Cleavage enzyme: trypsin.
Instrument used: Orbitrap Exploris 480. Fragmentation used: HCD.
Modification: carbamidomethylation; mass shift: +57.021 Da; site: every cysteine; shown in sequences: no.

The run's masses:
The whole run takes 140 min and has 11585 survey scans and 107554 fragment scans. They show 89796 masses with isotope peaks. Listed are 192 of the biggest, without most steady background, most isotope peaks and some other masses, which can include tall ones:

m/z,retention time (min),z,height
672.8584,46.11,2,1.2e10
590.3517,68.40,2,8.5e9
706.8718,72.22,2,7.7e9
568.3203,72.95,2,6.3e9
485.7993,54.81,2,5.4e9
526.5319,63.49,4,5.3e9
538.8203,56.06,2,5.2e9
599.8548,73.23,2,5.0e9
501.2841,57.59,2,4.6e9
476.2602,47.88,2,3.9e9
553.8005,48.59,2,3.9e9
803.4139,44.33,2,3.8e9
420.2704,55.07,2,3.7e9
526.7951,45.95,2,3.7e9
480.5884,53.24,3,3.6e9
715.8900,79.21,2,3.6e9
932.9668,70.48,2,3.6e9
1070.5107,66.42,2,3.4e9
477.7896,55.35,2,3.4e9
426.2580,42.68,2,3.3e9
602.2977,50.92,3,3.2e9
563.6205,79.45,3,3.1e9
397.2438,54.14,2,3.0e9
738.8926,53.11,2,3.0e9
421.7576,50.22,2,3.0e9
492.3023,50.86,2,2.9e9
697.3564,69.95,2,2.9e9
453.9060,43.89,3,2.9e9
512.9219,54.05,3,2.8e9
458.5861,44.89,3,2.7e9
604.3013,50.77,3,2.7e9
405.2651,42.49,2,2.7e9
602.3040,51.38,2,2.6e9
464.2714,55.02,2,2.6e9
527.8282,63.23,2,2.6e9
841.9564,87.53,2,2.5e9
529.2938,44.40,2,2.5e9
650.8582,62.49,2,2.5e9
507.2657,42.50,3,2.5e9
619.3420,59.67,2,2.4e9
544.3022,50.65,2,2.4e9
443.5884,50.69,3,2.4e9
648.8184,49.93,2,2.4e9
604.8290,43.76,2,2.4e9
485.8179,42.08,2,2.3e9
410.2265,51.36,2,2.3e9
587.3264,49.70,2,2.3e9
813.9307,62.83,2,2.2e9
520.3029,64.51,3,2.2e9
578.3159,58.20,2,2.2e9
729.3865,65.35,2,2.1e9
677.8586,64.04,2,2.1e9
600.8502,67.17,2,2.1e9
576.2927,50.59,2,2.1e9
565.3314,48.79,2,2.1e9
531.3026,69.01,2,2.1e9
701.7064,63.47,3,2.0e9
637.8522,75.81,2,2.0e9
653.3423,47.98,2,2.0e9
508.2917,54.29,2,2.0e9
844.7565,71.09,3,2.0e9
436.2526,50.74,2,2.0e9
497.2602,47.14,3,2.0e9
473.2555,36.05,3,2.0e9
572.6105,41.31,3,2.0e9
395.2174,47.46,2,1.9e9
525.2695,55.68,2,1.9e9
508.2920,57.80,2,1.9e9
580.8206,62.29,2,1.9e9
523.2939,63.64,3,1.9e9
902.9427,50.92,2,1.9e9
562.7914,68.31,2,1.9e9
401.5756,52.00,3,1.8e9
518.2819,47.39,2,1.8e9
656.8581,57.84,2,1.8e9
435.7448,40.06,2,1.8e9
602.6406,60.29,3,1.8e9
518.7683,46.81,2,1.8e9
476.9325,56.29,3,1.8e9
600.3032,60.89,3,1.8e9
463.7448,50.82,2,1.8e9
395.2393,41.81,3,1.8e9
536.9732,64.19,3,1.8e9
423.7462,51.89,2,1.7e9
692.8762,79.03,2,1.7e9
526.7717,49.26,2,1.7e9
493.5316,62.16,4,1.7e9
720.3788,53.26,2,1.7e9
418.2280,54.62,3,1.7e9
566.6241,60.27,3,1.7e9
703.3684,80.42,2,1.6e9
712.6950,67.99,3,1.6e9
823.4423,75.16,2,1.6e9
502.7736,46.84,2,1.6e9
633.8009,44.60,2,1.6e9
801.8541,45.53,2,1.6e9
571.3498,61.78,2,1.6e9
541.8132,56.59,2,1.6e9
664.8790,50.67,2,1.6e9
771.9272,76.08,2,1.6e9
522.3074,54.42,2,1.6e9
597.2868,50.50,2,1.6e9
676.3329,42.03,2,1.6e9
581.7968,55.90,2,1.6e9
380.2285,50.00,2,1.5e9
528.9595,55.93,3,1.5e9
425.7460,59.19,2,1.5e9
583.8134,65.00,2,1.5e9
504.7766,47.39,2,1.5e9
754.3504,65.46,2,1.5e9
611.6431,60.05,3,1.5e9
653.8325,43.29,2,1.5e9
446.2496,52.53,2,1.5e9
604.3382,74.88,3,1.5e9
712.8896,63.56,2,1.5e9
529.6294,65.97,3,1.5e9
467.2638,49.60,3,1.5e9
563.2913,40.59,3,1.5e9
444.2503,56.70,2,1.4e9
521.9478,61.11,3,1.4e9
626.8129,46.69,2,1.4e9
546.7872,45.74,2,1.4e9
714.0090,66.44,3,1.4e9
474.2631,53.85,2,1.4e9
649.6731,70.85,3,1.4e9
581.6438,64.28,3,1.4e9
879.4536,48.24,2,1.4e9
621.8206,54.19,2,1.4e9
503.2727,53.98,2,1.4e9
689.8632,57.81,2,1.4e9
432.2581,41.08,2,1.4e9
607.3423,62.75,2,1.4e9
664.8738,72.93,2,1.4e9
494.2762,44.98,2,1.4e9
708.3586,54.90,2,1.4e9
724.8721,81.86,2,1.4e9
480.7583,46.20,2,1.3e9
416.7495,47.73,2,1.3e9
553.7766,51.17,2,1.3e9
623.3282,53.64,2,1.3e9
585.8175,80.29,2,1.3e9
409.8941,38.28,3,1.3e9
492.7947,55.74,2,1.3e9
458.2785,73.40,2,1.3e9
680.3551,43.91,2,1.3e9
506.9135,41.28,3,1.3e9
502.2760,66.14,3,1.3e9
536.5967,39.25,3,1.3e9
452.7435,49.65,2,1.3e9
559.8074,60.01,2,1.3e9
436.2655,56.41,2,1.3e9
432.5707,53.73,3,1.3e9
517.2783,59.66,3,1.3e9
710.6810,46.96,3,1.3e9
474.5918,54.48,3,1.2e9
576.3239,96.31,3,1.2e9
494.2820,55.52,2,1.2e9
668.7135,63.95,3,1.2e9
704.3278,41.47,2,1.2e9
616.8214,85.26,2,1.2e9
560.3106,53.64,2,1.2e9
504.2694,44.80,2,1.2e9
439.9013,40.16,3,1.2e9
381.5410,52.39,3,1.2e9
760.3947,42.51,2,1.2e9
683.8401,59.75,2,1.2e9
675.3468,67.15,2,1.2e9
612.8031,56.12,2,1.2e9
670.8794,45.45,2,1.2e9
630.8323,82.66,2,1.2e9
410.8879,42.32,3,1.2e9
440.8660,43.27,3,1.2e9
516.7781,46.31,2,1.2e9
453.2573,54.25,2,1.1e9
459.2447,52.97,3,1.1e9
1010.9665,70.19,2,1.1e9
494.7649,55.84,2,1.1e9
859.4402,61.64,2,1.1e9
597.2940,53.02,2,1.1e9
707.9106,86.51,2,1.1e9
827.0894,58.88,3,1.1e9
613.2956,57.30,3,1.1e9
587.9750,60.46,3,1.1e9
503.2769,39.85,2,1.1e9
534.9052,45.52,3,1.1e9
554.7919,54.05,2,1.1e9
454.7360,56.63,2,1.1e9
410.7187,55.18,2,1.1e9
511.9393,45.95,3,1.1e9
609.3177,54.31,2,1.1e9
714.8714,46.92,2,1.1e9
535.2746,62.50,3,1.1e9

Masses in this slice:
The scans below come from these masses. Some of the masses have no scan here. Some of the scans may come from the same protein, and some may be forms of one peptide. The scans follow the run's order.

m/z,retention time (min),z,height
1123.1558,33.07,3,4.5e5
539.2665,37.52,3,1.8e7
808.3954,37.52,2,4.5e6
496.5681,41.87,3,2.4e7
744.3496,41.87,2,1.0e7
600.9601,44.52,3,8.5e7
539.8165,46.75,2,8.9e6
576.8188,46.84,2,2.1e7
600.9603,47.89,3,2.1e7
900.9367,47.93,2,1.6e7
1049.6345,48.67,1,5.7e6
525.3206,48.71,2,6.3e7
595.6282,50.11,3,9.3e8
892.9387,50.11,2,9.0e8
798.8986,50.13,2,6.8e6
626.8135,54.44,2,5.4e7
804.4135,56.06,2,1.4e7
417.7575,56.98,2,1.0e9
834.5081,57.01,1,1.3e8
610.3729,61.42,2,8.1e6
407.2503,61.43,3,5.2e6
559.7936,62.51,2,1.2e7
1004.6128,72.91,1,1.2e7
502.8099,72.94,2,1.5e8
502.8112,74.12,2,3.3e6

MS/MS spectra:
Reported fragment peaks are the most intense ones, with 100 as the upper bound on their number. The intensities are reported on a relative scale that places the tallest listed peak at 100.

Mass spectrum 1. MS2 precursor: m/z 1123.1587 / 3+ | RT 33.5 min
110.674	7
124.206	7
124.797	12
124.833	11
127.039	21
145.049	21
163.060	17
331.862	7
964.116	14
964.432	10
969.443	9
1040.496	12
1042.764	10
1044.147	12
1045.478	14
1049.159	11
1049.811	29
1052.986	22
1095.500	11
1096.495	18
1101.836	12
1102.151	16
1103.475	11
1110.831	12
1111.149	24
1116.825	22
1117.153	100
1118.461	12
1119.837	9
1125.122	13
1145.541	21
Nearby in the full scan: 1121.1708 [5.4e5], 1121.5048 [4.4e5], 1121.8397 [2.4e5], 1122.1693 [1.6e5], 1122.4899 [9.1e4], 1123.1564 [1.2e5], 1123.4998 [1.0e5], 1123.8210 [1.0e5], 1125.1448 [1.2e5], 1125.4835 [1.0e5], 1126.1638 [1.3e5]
Peak labels: none
Potential peptides: unknown

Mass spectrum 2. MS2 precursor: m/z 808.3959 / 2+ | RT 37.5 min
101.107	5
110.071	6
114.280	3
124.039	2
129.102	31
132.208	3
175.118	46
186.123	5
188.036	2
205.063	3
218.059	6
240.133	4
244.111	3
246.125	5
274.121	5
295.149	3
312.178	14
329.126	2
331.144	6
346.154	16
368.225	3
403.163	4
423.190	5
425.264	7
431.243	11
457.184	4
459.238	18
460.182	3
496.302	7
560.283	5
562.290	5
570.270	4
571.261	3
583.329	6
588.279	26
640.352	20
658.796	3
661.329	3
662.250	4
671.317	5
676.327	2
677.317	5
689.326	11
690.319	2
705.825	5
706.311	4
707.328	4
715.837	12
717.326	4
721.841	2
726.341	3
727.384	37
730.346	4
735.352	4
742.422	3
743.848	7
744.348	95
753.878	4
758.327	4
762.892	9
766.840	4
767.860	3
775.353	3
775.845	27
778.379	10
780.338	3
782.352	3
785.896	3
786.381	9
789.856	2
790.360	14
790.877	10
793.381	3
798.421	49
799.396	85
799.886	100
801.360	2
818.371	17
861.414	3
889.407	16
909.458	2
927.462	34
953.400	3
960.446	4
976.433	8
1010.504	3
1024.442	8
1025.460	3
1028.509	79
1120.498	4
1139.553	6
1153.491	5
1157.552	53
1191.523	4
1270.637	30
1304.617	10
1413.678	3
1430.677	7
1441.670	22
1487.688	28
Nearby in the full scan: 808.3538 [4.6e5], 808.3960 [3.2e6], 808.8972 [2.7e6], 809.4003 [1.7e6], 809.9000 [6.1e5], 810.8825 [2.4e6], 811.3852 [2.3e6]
Peak labels: 101.107 [a1], 110.071 [Imm-H], 175.118 [y1], 186.123 [b2], 218.059 [internal-GC], 246.125 [internal-CL-CO], 274.121 [internal-CL], 295.149 [y2-NH3], 312.178 [y2], 329.126 [b3-NH3], 331.144 [internal-GCL], 346.154 [b3], 403.163 [internal-CLE], 425.264 [y3], 431.243 [a4], 459.238 [b4], 460.182 [internal-GCLE], 496.302 [y4], 560.283 [a5], 570.270 [b5-H2O], 583.329 [y5], 588.279 [b5], 640.352 [y6], 661.329 [a6], 671.317 [b6-H2O], 689.326 [b6], 707.328 [y13-NH3++], 715.837 [y13++], 727.384 [y7], 744.348 [y14++], 798.421 [y8], 799.396 [prec-H2O++], 799.886 [prec-NH3++], 818.371 [b7], 861.414 [a8], 889.407 [b8], 909.458 [y9-H2O], 927.462 [y9], 976.433 [b9], 1010.504 [y10-H2O], 1028.509 [y10], 1120.498 [b11], 1157.552 [y11], 1191.523 [b12], 1270.637 [y12], 1304.617 [b13], 1413.678 [a14], 1430.677 [y13], 1441.670 [b14], 1487.688 [y14]
Potential peptides:
  KGCLETEASGSALHR 99%
Protein: N-acetylglucosamine repressor (nagC_2, A0A6N2RTE1, Bacteroides intestinalis)

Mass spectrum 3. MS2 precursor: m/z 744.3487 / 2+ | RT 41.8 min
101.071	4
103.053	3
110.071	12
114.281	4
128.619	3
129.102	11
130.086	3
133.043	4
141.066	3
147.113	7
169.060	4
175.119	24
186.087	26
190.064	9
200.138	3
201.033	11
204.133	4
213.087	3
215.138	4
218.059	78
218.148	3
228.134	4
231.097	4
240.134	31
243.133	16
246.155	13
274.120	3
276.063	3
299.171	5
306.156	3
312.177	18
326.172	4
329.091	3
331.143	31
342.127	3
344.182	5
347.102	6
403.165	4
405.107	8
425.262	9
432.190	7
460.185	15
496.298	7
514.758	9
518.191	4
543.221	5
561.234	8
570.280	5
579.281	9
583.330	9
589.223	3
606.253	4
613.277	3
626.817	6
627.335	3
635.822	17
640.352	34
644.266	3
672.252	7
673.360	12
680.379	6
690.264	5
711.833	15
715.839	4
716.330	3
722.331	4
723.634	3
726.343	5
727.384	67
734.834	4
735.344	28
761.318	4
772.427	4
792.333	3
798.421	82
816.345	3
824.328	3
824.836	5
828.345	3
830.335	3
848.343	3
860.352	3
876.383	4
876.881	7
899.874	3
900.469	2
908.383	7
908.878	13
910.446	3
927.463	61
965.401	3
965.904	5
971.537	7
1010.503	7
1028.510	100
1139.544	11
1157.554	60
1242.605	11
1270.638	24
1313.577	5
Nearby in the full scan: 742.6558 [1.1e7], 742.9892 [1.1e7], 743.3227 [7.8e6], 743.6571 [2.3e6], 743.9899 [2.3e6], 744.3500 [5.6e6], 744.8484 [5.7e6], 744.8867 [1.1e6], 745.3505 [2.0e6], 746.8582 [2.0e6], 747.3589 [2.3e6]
Against scan 2, this peptide measures about 128.09 Da lighter. Recurring here: that scan's y6, y7, y8, y9, y10, y11, y12 and y13++. Shifted by that mass: scan 2's b3 to 218.059 (b2 here), b4 to 331.143 (b3 here), b5 to 460.185 (b4 here), b6 to 561.234 (b5 here), b8 to 761.318 (b7 here).
Peak labels: 110.071 [Imm-H], 133.043 [Imm-C(cam)], 175.119 [y1], 190.064 [a2], 213.087 [internal-ET-H2O], 215.138 [internal-LE-CO], 218.059 [b2], 231.097 [internal-ET], 243.133 [internal-LE], 274.120 [internal-CL], 312.177 [y2], 326.172 [internal-LET-H2O], 331.143 [b3], 344.182 [internal-LET], 403.165 [internal-CLE], 425.262 [y3], 432.190 [a4], 460.185 [b4], 496.298 [y4], 514.758 [y10++], 543.221 [b5-H2O], 561.234 [b5], 570.280 [y11-H2O++], 579.281 [y11++], 583.330 [y5], 626.817 [y12-H2O++], 635.822 [y12++], 640.352 [y6], 715.839 [y13++], 727.384 [y7], 735.344 [prec-H2O++], 761.318 [b7], 798.421 [y8], 830.335 [b8-H2O], 848.343 [b8], 927.463 [y9], 1010.503 [y10-H2O], 1028.510 [y10], 1139.544 [y11-H2O], 1157.554 [y11], 1270.638 [y12], 1313.577 [b13]
Potential peptides:
  GCLETEASGSALHR 99%
Protein: N-acetylglucosamine repressor (nagC_2, A0A6N2RTE1, Bacteroides intestinalis)

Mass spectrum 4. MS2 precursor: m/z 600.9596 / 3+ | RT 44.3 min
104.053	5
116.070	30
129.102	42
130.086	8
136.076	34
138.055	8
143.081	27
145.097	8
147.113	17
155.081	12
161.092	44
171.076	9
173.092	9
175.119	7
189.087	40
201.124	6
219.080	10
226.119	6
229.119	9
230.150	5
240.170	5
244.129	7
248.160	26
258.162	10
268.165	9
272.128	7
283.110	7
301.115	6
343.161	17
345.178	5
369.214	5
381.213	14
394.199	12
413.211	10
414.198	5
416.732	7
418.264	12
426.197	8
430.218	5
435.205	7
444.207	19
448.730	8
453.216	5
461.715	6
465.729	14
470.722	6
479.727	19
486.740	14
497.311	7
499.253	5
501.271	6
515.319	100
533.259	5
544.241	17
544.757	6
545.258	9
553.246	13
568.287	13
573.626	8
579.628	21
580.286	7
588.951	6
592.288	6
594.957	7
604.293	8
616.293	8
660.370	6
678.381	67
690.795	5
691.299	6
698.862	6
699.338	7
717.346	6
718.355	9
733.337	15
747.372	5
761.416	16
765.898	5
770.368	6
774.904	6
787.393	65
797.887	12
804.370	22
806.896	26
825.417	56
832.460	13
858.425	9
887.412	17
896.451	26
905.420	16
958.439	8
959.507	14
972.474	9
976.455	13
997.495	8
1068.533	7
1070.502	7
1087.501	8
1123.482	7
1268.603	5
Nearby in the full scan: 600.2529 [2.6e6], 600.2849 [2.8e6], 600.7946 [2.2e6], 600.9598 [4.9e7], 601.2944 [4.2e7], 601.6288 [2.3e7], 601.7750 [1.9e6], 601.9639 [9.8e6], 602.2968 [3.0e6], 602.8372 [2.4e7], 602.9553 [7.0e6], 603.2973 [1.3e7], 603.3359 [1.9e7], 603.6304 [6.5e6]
Peak labels: 104.053 [Imm-M], 116.070 [y2-NH3++], 129.102 [y1-H2O], 130.086 [y1-NH3], 136.076 [Imm-Y], 145.097 [internal-AT-CO], 147.113 [y1], 155.081 [internal-PG], 161.092 [a2], 171.076 [b2-H2O], 173.092 [internal-AT], 189.087 [b2], 201.124 [y4-NH3++], 219.080 [internal-AM(+15.99)], 230.150 [y2-H2O], 244.129 [internal-DK], 248.160 [y2], 258.162 [y5++], 268.165 [internal-PGI], 272.128 [b3-H2O], 345.178 [internal-TDK], 369.214 [internal-PGIT], 381.213 [y7-CH4SO++], 413.211 [y7++], 416.732 [y8-CH4SO++], 418.264 [y4], 444.207 [b9-H2O++], 448.730 [y8++], 453.216 [b9++], 479.727 [b10-H2O++], 497.311 [y5-H2O], 499.253 [y9++], 515.319 [y5], 533.259 [b5], 553.246 [b11-H2O++], 579.628 [prec-CH4SO+++], 594.957 [prec-H2O+++], 604.293 [b6], 660.370 [y6-H2O], 678.381 [y6], 698.862 [y13++], 733.337 [b7], 747.372 [y14-H2O++], 761.416 [y7-CH4SO], 797.887 [y15-H2O++], 804.370 [b8], 806.896 [y15++], 825.417 [y7], 832.460 [y8-CH4SO], 887.412 [b9-H2O], 896.451 [y8], 905.420 [b9], 958.439 [b10-H2O], 976.455 [b10], 997.495 [y9], 1068.533 [y10], 1123.482 [b11], 1268.603 [y12]
Potential peptides:
  STTDKAEATAM(+15.99)YPGITK 99%
Protein: Small ribosomal subunit protein bS20 (rpsT, A0A3E4IPG9, Bacteroides intestinalis)

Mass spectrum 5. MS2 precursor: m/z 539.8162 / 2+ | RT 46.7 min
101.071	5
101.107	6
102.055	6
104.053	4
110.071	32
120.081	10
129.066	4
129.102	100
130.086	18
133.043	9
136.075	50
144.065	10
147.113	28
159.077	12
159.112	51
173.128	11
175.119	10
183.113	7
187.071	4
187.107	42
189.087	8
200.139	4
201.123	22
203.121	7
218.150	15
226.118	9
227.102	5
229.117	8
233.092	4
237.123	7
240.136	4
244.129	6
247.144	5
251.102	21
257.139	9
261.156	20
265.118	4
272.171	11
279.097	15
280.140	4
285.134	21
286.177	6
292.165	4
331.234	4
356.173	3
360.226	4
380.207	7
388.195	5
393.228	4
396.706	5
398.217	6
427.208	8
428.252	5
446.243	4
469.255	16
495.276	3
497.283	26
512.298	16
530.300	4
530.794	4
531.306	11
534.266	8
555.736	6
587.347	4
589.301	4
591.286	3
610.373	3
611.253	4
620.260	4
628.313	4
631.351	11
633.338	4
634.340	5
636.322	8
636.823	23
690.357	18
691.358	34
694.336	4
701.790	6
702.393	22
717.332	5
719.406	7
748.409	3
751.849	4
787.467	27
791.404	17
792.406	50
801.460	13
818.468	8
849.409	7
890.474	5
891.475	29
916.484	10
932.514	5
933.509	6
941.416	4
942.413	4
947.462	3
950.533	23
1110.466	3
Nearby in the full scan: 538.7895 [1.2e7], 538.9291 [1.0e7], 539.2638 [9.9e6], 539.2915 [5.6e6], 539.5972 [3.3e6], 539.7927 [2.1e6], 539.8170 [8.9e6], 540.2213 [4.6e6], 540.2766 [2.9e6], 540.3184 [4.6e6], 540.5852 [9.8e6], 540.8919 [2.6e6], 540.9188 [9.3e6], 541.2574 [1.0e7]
Peak labels: 101.107 [a1], 129.102 [y1-H2O], 130.086 [y1-NH3], 136.075 [Imm-Y], 147.113 [y1], 244.129 [y2-NH3], 261.156 [y2], 292.165 [b2], 360.226 [y3], 428.252 [internal-SLNL], 531.306 [prec-NH3++], 587.347 [y5], 589.301 [b5-NH3], 702.393 [b6-NH3], 719.406 [b6], 787.467 [y7], 801.460 [b7-NH3], 818.468 [b7], 932.514 [b8], 933.509 [y8-NH3], 950.533 [y8]
Potential peptides:
  KYSLNLVNK 99%
Protein: N-acetylglucosamine repressor (nagC_2, A0A6N2RTE1, Bacteroides intestinalis)

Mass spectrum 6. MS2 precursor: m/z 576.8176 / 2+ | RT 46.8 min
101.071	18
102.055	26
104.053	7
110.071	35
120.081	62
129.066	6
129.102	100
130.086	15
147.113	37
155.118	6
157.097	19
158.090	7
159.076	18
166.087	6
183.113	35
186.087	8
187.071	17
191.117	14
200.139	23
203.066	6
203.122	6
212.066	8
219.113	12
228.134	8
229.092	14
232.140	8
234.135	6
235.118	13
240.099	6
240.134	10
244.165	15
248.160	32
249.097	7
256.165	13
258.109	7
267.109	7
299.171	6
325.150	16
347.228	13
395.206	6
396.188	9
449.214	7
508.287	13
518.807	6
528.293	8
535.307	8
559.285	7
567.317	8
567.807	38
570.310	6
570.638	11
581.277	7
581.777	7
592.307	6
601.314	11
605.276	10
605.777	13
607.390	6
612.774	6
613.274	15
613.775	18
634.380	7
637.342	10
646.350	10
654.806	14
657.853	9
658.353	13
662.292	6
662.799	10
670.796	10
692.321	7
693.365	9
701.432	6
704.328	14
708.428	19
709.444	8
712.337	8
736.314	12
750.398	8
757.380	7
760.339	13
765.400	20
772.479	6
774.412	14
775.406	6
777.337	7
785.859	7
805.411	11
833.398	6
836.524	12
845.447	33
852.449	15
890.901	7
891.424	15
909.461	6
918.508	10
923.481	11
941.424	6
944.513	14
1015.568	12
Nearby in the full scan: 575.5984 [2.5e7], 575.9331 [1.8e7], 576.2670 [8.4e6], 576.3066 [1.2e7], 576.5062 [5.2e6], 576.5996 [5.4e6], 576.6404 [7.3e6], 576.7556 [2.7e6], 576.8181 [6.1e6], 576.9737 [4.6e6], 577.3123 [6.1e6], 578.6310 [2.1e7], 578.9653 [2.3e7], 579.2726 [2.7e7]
Peak labels: 102.055 [Imm-E], 120.081 [Imm-F], 129.102 [y1-H2O], 130.086 [y1-NH3], 147.113 [y1], 159.076 [a2], 187.071 [b2], 248.160 [y2], 347.228 [y3], 518.807 [y9++], 567.317 [prec-H2O++], 567.807 [prec-NH3++], 692.321 [b6], 708.428 [y6], 805.411 [b7], 836.524 [y7]
Potential peptides:
  DAEKTFIVTK via the M+1 peak 90%
Protein: Aminotransferase class I/II-fold pyridoxal phosphate-dependent enzyme (DW712_12565, A0A139KR80, Bacteroides intestinalis)
Another precursor seems to contribute: QVNALEQVAQEQNKK, 3+, precursor 576.31. Ions: 228.134 [b2], 646.350 [y5], 774.412 [y6], 845.447 [y7], 944.513 [y8]

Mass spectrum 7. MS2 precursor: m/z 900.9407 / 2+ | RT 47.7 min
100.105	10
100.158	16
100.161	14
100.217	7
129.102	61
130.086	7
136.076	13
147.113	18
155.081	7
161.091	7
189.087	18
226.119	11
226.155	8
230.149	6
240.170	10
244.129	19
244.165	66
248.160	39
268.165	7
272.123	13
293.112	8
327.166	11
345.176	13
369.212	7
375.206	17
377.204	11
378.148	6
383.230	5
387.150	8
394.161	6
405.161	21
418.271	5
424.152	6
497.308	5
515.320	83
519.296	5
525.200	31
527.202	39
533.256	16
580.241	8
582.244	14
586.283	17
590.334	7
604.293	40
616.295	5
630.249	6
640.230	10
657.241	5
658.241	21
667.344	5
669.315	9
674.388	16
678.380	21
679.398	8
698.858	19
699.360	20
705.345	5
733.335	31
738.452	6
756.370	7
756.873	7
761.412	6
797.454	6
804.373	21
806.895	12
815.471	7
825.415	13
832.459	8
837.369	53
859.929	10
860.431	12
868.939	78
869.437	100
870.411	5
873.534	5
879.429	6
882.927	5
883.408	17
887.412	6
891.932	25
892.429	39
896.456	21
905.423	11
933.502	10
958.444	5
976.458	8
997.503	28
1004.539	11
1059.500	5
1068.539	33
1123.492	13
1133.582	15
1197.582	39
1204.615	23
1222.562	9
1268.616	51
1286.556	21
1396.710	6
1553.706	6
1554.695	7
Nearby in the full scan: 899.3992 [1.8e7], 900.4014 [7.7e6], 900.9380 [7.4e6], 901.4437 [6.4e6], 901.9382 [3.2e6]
The same neutral mass as scan 4, at another charge, but 3 min later. The peaks in common include scan 4's y6, y7, y8, y9, y10, y12, y13++ and y15++.
Peak labels: 129.102 [y1-H2O], 130.086 [y1-NH3], 136.076 [Imm-Y], 147.113 [y1], 155.081 [internal-PG], 161.091 [a2], 189.087 [b2], 230.149 [y2-H2O], 244.129 [internal-DK], 248.160 [y2], 268.165 [internal-PGI], 272.123 [b3-H2O], 327.166 [internal-TDK-H2O], 345.176 [internal-TDK], 369.212 [internal-PGIT], 387.150 [b4-H2O], 405.161 [b4], 497.308 [y5-H2O], 515.320 [y5], 533.256 [b5], 586.283 [b6-H2O], 604.293 [b6], 678.380 [y6], 698.858 [y13++], 699.360 [y13++ 13C], 705.345 [a7], 733.335 [b7], 756.370 [y14++], 756.873 [y14++ 13C], 804.373 [b8], 806.895 [y15++], 825.415 [y7], 832.459 [y8-CH4SO], 868.939 [prec-CH4SO++], 869.437 [prec-CH4SO++ 13C], 879.429 [y8-NH3], 887.412 [b9-H2O], 891.932 [prec-H2O++], 892.429 [prec-NH3++], 896.456 [y8], 905.423 [b9], 933.502 [y9-CH4SO], 958.444 [b10-H2O], 976.458 [b10], 997.503 [y9], 1004.539 [y10-CH4SO], 1059.500 [b11-CH4SO], 1068.539 [y10], 1123.492 [b11], 1133.582 [y11-CH4SO], 1197.582 [y11], 1204.615 [y12-CH4SO], 1222.562 [b12-CH4SO], 1268.616 [y12], 1286.556 [b12], 1396.710 [y13], 1553.706 [b15]
Potential peptides:
  STTDKAEATAM(+15.99)YPGITK 99%
Protein: Small ribosomal subunit protein bS20 (rpsT, A0A3E4IPG9, Bacteroides intestinalis)

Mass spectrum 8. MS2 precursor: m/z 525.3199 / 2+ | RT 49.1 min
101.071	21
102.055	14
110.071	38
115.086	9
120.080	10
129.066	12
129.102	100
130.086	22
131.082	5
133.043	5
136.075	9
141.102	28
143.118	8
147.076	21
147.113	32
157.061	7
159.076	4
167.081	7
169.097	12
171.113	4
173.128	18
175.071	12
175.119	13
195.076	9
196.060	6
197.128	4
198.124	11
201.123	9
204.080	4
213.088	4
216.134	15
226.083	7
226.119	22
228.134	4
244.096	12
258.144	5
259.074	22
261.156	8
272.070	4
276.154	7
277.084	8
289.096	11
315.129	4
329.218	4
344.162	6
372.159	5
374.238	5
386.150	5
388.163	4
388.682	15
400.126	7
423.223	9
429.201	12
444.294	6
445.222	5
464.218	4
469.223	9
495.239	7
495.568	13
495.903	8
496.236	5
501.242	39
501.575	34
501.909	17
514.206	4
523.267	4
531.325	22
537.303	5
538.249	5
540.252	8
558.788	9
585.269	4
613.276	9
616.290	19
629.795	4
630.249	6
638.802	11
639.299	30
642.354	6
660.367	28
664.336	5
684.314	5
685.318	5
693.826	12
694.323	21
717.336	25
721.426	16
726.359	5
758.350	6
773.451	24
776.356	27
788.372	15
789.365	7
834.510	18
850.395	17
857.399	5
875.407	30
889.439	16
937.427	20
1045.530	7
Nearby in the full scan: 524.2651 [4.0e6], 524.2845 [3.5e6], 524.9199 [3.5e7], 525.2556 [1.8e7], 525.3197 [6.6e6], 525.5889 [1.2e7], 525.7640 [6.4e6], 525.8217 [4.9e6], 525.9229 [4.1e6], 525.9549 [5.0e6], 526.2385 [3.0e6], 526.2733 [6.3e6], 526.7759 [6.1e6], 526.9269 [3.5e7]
Peak labels: 129.102 [y1-H2O], 130.086 [y1-NH3], 136.075 [Imm-Y], 147.113 [y1], 198.124 [b2-H2O], 216.134 [b2], 261.156 [y2], 329.218 [b3], 374.238 [y3], 537.303 [y4], 721.426 [y6], 834.510 [y7]
Potential peptides:
  SKLALYINK 90%
Protein: Small ribosomal subunit protein bS20 (rpsT, A0A3E4IPG9, Bacteroides intestinalis)
Another precursor seems to contribute: APQCAGVIHTDFEK, 3+, precursor 524.92. Ions: 169.097 [b2], 276.154 [y2], 423.223 [y3], 538.249 [y4], 639.299 [y5], 684.314 [b7], 776.356 [y6], 889.439 [y7], 1045.530 [y9]

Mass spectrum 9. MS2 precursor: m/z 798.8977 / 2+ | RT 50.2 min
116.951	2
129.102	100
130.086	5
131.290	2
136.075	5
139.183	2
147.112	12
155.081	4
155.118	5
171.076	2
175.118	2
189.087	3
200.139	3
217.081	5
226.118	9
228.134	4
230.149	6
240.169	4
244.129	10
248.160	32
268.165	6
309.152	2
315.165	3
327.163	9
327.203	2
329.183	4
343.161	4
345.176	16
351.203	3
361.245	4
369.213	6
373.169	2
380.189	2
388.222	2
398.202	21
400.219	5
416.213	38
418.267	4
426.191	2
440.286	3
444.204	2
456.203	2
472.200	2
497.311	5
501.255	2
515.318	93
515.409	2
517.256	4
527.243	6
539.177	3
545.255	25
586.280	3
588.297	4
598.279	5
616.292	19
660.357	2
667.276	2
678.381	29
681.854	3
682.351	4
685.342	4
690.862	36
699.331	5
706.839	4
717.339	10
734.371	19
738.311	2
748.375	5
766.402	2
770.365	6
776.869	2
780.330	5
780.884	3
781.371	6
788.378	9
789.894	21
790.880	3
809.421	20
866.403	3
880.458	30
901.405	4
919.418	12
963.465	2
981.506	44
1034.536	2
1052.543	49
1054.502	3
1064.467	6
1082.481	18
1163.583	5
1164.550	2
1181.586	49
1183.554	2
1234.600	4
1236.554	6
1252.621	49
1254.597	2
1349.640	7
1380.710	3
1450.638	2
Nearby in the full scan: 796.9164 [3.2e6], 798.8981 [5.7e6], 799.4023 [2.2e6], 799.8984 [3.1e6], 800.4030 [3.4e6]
Compared with scan 4, this peptide measures about 204.08 Da lighter. Recurring here: that scan's y1, y2, y4, y5 and y6. Shifted by that mass: that scan's b11 to 919.418 (b9 here).
Peak labels: 129.102 [y1-H2O], 130.086 [y1-NH3], 136.075 [Imm-Y], 147.112 [y1], 155.081 [internal-PG], 189.087 [a2], 200.139 [internal-KA], 217.081 [b2], 230.149 [y2-H2O], 244.129 [internal-DK], 248.160 [y2], 268.165 [internal-PGI], 315.165 [internal-DKA], 327.163 [b3-H2O], 329.183 [internal-KAE], 345.176 [b3], 361.245 [y3], 369.213 [internal-PGIT], 373.169 [internal-AEAT], 398.202 [b4-H2O], 400.219 [internal-KAEA], 416.213 [b4], 418.267 [y4], 497.311 [y5-H2O], 515.318 [y5], 527.243 [b5-H2O], 545.255 [b5], 588.297 [a6], 598.279 [b6-H2O], 616.292 [b6], 678.381 [y6], 681.854 [y13-H2O++], 682.351 [y13-NH3++], 690.862 [y13++], 699.331 [b7-H2O], 717.339 [b7], 748.375 [y14++], 770.365 [b8-H2O], 788.378 [b8], 789.894 [prec-H2O++], 809.421 [y7], 880.458 [y8], 901.405 [b9-H2O], 919.418 [b9], 981.506 [y9], 1034.536 [y10-H2O], 1052.543 [y10], 1064.467 [b10-H2O], 1082.481 [b10], 1163.583 [y11-H2O], 1164.550 [y11-NH3], 1181.586 [y11], 1236.554 [b12], 1252.621 [y12], 1349.640 [b13], 1380.710 [y13]
Potential peptides:
  TDKAEATAMYPGITK 99%
Protein: Small ribosomal subunit protein bS20 (rpsT, A0A3E4IPG9, Bacteroides intestinalis)

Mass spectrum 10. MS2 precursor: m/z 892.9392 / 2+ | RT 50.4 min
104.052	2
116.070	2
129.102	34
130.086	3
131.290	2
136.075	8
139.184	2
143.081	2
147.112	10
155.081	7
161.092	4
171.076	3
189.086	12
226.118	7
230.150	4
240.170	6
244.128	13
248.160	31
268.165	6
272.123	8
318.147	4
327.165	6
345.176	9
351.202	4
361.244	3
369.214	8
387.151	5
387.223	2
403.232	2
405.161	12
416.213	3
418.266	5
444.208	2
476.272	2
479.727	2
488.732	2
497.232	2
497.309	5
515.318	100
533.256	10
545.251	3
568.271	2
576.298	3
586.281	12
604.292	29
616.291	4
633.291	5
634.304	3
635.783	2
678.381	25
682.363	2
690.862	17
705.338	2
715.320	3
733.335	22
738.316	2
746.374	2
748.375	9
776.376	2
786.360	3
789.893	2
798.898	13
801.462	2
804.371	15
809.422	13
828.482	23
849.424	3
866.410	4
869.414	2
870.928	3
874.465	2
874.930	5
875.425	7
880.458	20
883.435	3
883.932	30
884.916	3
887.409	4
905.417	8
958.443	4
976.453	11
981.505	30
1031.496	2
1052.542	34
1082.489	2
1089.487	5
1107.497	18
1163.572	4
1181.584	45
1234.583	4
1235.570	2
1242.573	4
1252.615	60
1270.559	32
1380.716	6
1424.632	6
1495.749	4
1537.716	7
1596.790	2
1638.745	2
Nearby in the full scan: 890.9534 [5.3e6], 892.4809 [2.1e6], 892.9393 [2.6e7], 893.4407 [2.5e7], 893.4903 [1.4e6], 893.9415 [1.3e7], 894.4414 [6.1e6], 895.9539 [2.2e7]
Compared with scan 4, the neutral mass is about 15.99 Da lighter. The peaks in common include that scan's b8, b9, b10, y1, y2, y4, y5 and y6. Shifted by that mass: that scan's b11 to 1107.497, y7 to 809.422, y8 to 880.458, y9 to 981.505, y10 to 1052.542.
Peak labels: 104.052 [Imm-M], 129.102 [y1-H2O], 130.086 [y1-NH3], 136.075 [Imm-Y], 147.112 [y1], 155.081 [internal-PG], 161.092 [a2], 171.076 [b2-H2O], 189.086 [b2], 230.150 [y2-H2O], 244.128 [internal-DK], 248.160 [y2], 268.165 [internal-PGI], 272.123 [b3-H2O], 318.147 [internal-YPG], 327.165 [internal-TDK-H2O], 345.176 [internal-TDK], 361.244 [y3], 369.214 [internal-PGIT], 387.151 [b4-H2O], 405.161 [b4], 416.213 [internal-TDKA], 418.266 [y4], 444.208 [b9-H2O++], 479.727 [b10-H2O++], 488.732 [b10++], 497.309 [y5-H2O], 515.318 [y5], 533.256 [b5], 545.251 [b11-H2O++], 576.298 [a6], 586.281 [b6-H2O], 604.292 [b6], 635.783 [b12++], 678.381 [y6], 690.862 [y13++], 705.338 [a7], 715.320 [b7-H2O], 733.335 [b7], 748.375 [y14++], 776.376 [a8], 786.360 [b8-H2O], 789.893 [y15-H2O++], 798.898 [y15++], 804.371 [b8], 809.422 [y7], 849.424 [y16++], 880.458 [y8], 883.932 [prec-H2O++], 887.409 [b9-H2O], 905.417 [b9], 958.443 [b10-H2O], 976.453 [b10], 981.505 [y9], 1052.542 [y10], 1089.487 [b11-H2O], 1107.497 [b11], 1163.572 [y11-H2O], 1181.584 [y11], 1252.615 [y12], 1270.559 [b12], 1380.716 [y13], 1424.632 [b14], 1495.749 [y14], 1537.716 [b15], 1596.790 [y15]
Potential peptides:
  STTDKAEATAMYPGITK 99%
Protein: Small ribosomal subunit protein bS20 (rpsT, A0A3E4IPG9, Bacteroides intestinalis)

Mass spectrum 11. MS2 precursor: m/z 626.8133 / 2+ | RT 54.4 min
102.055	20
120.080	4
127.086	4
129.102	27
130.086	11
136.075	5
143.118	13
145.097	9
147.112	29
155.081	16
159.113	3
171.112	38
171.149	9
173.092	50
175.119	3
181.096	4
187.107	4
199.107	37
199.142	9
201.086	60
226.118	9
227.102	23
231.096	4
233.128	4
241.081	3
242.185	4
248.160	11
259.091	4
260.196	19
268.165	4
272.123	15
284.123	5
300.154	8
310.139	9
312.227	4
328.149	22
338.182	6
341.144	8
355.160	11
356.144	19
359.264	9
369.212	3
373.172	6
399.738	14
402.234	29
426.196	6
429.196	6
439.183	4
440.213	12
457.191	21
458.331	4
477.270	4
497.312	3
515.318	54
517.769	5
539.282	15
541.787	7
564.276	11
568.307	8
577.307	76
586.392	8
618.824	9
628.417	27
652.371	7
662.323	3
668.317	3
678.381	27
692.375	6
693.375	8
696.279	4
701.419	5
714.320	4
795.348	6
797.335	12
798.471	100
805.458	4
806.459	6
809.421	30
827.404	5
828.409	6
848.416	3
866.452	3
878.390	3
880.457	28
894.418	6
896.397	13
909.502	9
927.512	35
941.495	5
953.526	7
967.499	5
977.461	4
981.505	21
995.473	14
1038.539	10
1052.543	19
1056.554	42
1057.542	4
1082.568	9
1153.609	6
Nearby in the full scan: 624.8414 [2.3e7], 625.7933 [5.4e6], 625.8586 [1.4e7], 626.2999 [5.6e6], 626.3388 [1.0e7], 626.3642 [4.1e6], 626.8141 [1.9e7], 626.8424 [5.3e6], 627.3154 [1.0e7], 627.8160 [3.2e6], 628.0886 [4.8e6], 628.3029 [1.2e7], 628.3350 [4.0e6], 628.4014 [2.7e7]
Compared with scan 9, this peptide measures about 344.17 Da lighter. The peaks in common include that scan's y1, y2, y5, y6, y7, y8, y9 and y10. Shifted by that mass: that scan's b5 to 201.086 (b2 here), b6 to 272.123 (b3 here), b7 to 373.172 (b4 here).
Peak labels: 102.055 [Imm-E], 129.102 [y1-H2O], 130.086 [y1-NH3], 136.075 [Imm-Y], 147.112 [y1], 173.092 [a2], 201.086 [b2], 248.160 [y2], 268.165 [internal-PGI], 272.123 [b3], 355.160 [b4-H2O], 369.212 [internal-PGIT], 373.172 [b4], 426.196 [b5-H2O], 497.312 [y5-H2O], 515.318 [y5], 517.769 [y10-H2O++], 678.381 [y6], 809.421 [y7], 880.457 [y8], 981.505 [y9], 1052.543 [y10]
Potential peptides:
  AEATAMYPGITK 99%
Protein: Small ribosomal subunit protein bS20 (rpsT, A0A3E4IPG9, Bacteroides intestinalis)
Another precursor seems to contribute: AVEFLKPEYR, 2+, precursor 626.34. Ions: 171.112 [b2], 175.119 [y1], 300.154 [b3], 338.182 [y2], 564.276 [y4], 692.375 [y5], 805.458 [y6]

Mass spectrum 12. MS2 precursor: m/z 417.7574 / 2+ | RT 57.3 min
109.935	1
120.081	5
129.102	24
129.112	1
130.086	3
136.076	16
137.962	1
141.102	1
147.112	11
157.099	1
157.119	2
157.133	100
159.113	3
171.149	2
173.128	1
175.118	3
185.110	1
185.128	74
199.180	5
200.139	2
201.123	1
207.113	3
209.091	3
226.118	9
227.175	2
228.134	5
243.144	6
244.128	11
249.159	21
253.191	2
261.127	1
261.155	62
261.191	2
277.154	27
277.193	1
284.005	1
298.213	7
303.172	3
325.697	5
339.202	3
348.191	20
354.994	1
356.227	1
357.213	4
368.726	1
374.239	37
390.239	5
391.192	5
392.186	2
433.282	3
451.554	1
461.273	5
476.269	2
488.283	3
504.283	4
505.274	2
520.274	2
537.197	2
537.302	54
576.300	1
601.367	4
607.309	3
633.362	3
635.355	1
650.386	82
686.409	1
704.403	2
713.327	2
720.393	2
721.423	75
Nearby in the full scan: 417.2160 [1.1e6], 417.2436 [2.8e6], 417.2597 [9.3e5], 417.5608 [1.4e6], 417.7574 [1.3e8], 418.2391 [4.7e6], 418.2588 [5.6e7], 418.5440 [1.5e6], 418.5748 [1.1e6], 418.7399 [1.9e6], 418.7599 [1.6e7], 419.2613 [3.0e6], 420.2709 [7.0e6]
Compared with scan 8, this peptide measures about 215.12 Da lighter. The peaks in common include that scan's y1, y2, y3, y4 and y6.
Peak labels: 129.102 [y1-H2O], 130.086 [y1-NH3], 136.076 [Imm-Y], 147.112 [y1], 157.133 [a2], 185.128 [b2], 200.139 [internal-IN-CO], 228.134 [internal-IN], 243.144 [y2-H2O], 244.128 [y2-NH3], 249.159 [internal-LY-CO], 261.155 [y2], 277.154 [internal-LY], 298.213 [b3], 325.697 [y5++], 348.191 [internal-ALY], 356.227 [y3-H2O], 357.213 [y3-NH3], 374.239 [y3], 390.239 [internal-LYI], 433.282 [a4], 461.273 [b4], 504.283 [internal-LYIN], 520.274 [y4-NH3], 537.302 [y4], 633.362 [y5-NH3], 650.386 [y5], 704.403 [y6-NH3], 721.423 [y6]
Potential peptides:
  LALYINK 90%
Protein: Small ribosomal subunit protein bS20 (rpsT, A0A3E4IPG9, Bacteroides intestinalis)

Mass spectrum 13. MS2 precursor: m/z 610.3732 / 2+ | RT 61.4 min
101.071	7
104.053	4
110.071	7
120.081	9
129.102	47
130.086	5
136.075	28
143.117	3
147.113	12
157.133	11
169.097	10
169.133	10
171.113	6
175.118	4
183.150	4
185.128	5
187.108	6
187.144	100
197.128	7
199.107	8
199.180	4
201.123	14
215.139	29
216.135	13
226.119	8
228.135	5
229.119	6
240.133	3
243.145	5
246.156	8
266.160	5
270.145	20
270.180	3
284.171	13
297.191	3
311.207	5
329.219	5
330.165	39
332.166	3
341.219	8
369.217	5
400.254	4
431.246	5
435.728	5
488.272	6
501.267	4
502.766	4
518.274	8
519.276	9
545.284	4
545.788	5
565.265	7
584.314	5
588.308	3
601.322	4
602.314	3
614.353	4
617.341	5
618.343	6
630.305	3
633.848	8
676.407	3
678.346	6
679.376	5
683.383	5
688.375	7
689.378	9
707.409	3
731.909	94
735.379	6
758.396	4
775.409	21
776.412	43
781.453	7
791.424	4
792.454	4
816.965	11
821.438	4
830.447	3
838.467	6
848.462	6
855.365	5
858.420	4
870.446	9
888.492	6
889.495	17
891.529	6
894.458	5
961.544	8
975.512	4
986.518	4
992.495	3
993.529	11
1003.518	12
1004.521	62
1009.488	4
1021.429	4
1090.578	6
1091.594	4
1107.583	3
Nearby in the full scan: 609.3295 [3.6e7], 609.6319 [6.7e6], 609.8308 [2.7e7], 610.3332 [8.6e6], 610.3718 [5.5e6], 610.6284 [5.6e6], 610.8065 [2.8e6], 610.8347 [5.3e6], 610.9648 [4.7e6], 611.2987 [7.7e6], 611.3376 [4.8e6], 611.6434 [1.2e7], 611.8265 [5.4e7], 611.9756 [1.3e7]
Against scan 8, the neutral mass is about 170.11 Da heavier. Recurring here: that scan's b2 and b3. Moved by the same mass: scan 8's y4 to 707.409 (y6 here), y6 to 891.529 (y8 here).
Peak labels: 136.075 [Imm-Y], 171.113 [y2-H2O], 199.107 [b2-NH3], 216.135 [b2], 311.207 [b3-H2O], 329.219 [b3], 400.254 [b4], 676.407 [b6], 707.409 [y6], 891.529 [y8]
Potential peptides:
  SKLALYINKLG 90%
Protein: Small ribosomal subunit protein bS20 (rpsT, A0A3E4IPG9, Bacteroides intestinalis)
Another precursor seems to contribute: TLDISAVSFHK, 2+, precursor 609.33. Ions: 147.113 [y1], 215.139 [b2], 284.171 [y2], 330.165 [b3], 518.274 [y4], 601.322 [b6], 617.341 [y5], 688.375 [y6], 775.409 [y7], 888.492 [y8], 1003.518 [y9]

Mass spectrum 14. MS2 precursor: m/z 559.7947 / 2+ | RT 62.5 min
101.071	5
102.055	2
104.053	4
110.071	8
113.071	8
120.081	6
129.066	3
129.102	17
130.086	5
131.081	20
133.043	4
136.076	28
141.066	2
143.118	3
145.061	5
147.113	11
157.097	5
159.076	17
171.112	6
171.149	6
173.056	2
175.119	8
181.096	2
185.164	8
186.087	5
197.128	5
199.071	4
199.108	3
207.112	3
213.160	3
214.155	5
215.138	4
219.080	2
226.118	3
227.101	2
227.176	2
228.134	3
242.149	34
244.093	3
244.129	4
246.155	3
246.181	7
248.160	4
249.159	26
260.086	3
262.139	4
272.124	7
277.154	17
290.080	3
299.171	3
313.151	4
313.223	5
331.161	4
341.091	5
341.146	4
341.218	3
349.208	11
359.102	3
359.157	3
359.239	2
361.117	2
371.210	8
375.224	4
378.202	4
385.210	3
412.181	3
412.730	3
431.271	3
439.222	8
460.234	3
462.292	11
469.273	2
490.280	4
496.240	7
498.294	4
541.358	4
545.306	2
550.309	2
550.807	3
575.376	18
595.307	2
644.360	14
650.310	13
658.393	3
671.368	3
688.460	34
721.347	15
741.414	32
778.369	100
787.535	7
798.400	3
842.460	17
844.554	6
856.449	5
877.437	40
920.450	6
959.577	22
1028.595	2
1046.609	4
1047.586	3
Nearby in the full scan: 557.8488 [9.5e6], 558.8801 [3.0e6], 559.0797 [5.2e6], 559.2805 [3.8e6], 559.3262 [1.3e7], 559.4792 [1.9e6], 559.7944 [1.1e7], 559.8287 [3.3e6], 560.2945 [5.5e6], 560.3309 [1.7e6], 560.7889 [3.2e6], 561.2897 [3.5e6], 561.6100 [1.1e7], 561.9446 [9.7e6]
Peak labels: 101.071 [a2], 104.053 [Imm-M], 129.066 [b2], 133.043 [Imm-C(cam)], 175.119 [y1], 214.155 [a3], 228.134 [internal-VGA], 242.149 [b3], 246.155 [y2], 313.223 [a4], 341.218 [b4], 359.239 [y3], 439.222 [y8++], 469.273 [b6], 490.280 [y4], 650.310 [y5], 721.347 [y6], 778.369 [y7], 877.437 [y8]
Potential peptides:
  AGIVGACMLAR 99%
Protein: N-acetylglucosamine repressor (nagC_2, A0A6N2RTE1, Bacteroides intestinalis)
Another precursor seems to contribute: YLTPPSVDVK, 2+, precursor 559.81. Ions: 147.113 [y1], 246.181 [y2], 277.154 [b2], 378.202 [b3], 644.360 [y6], 741.414 [y7], 842.460 [y8]

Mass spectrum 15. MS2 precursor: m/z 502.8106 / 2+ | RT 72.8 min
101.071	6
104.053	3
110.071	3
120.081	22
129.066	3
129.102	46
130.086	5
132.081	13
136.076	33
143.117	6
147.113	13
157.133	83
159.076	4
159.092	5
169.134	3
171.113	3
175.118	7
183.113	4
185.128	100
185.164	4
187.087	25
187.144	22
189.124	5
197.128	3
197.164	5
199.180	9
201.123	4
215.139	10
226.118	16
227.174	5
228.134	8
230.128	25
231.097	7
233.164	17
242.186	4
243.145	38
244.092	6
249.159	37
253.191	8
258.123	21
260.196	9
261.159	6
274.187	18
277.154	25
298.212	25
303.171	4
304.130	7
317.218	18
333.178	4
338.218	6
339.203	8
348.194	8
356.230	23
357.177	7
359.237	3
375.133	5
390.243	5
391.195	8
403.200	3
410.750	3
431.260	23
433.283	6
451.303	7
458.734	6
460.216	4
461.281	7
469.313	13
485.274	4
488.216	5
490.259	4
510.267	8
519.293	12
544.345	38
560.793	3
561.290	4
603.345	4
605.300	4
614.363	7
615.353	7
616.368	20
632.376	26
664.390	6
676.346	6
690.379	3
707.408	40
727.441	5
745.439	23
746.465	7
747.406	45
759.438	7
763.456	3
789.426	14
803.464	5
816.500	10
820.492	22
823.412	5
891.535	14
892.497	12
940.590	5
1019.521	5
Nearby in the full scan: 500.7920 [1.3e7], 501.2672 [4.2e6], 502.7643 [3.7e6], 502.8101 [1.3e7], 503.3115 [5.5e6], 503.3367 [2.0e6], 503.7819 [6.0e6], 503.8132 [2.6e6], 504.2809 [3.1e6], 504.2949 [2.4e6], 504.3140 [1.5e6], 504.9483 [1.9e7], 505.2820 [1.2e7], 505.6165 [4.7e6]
Compared with scan 12, this peptide measures about 170.11 Da heavier. The peaks in common include scan 12's b2, b3 and b4. Moved by the same mass: that scan's y1 to 317.218 (y3 here), y2 to 431.260 (y4 here), y3 to 544.345 (y5 here), y4 to 707.408 (y6 here), y5 to 820.492 (y7 here).
Peak labels: 136.076 [Imm-Y], 157.133 [a2], 171.113 [y2-H2O], 185.128 [b2], 189.124 [y2], 298.212 [b3], 317.218 [y3], 348.194 [internal-ALY], 356.230 [internal-INK], 391.195 [internal-YIN], 410.750 [y7++], 431.260 [y4], 433.283 [a4], 461.281 [b4], 469.313 [internal-INKL], 519.293 [internal-YINK], 544.345 [y5], 690.379 [y6-NH3], 707.408 [y6], 803.464 [y7-NH3], 816.500 [b7], 820.492 [y7], 891.535 [y8]
Potential peptides:
  LALYINKLG 99%
Protein: Small ribosomal subunit protein bS20 (rpsT, A0A3E4IPG9, Bacteroides intestinalis)

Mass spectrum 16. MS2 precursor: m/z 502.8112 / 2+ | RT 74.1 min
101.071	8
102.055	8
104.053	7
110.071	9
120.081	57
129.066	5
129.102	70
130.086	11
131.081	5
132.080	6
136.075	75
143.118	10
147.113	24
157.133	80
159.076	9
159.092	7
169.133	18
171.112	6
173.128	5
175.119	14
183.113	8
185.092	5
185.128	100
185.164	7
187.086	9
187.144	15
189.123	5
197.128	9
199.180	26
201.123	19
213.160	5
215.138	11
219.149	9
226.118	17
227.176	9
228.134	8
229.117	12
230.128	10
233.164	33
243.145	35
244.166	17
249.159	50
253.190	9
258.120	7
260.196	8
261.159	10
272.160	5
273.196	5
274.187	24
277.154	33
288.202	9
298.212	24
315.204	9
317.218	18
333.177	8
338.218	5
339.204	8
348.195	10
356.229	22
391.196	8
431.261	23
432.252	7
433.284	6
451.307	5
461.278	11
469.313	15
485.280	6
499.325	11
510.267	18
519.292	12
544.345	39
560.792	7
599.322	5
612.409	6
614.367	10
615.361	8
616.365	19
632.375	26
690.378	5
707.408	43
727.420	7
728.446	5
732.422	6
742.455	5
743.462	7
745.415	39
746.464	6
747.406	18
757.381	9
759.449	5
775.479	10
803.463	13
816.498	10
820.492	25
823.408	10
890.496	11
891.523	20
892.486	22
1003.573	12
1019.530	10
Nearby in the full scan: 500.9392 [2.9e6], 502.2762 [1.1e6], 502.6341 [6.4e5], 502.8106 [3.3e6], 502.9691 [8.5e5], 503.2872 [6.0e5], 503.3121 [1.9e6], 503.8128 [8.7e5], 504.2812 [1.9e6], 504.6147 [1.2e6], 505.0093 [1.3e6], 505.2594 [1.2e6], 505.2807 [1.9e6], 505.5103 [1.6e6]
Same precursor as scan 15. Recurring here: that scan's b7, y2, y3, y4, y5, y6, y7 and y8.
Peak labels: 136.075 [Imm-Y], 157.133 [a2], 171.112 [y2-H2O], 185.128 [b2], 189.123 [y2], 298.212 [b3], 317.218 [y3], 356.229 [internal-INK], 391.196 [internal-YIN], 431.261 [y4], 433.284 [a4], 461.278 [b4], 469.313 [internal-INKL], 519.292 [internal-YINK], 544.345 [y5], 690.378 [y6-NH3], 707.408 [y6], 803.463 [y7-NH3], 816.498 [b7], 820.492 [y7], 891.523 [y8]
Potential peptides:
  LALYINKLG 99%
Protein: Small ribosomal subunit protein bS20 (rpsT, A0A3E4IPG9, Bacteroides intestinalis)

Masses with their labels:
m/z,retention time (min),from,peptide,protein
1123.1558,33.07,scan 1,unassigned,-
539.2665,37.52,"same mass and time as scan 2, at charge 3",KGCLETEASGSALHR,N-acetylglucosamine repressor (A0A6N2RTE1)
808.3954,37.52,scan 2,KGCLETEASGSALHR,N-acetylglucosamine repressor (A0A6N2RTE1)
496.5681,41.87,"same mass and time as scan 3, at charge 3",GCLETEASGSALHR,N-acetylglucosamine repressor (A0A6N2RTE1)
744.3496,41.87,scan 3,GCLETEASGSALHR,N-acetylglucosamine repressor (A0A6N2RTE1)
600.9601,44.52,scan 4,STTDKAEATAM(+15.99)YPGITK,rpsT
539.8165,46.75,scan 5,KYSLNLVNK,N-acetylglucosamine repressor (A0A6N2RTE1)
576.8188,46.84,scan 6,DAEKTFIVTK via the M+1 peak,Aminotransferase class I/II-fold pyridoxal phosphate-dependent enzyme (A0A139KR80)
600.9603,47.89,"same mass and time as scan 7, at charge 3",STTDKAEATAM(+15.99)YPGITK,rpsT
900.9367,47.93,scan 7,STTDKAEATAM(+15.99)YPGITK,rpsT
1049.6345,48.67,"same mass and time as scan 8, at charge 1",SKLALYINK,rpsT
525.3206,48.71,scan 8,SKLALYINK,rpsT
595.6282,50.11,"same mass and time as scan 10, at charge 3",STTDKAEATAMYPGITK,rpsT
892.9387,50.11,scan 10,STTDKAEATAMYPGITK,rpsT
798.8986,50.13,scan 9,TDKAEATAMYPGITK,rpsT
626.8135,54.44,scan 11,AEATAMYPGITK,rpsT
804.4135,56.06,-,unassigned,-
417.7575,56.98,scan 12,LALYINK,rpsT
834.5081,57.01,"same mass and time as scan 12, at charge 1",LALYINK,rpsT
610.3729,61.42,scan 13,SKLALYINKLG,rpsT
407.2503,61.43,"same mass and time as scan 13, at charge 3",SKLALYINKLG,rpsT
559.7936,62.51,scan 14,AGIVGACMLAR,N-acetylglucosamine repressor (A0A6N2RTE1)
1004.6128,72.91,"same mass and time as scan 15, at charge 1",LALYINKLG,rpsT
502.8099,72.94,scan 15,LALYINKLG,rpsT
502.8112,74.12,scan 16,LALYINKLG,rpsT

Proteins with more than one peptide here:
- Scans 2, 3, 5 and 14: 4 peptides of N-acetylglucosamine repressor (nagC_2, A0A6N2RTE1, Bacteroides intestinalis). These scans cover residues 266-280, 370-378 and 391-401 of its 409 residues.
- Scans 4, 7, 8, 9, 10, 11, 12, 13, 15 and 16: 7 peptides of Small ribosomal subunit protein bS20 (rpsT, A0A3E4IPG9, Bacteroides intestinalis). These scans cover residues 37-53 and 74-84 of its 84 residues.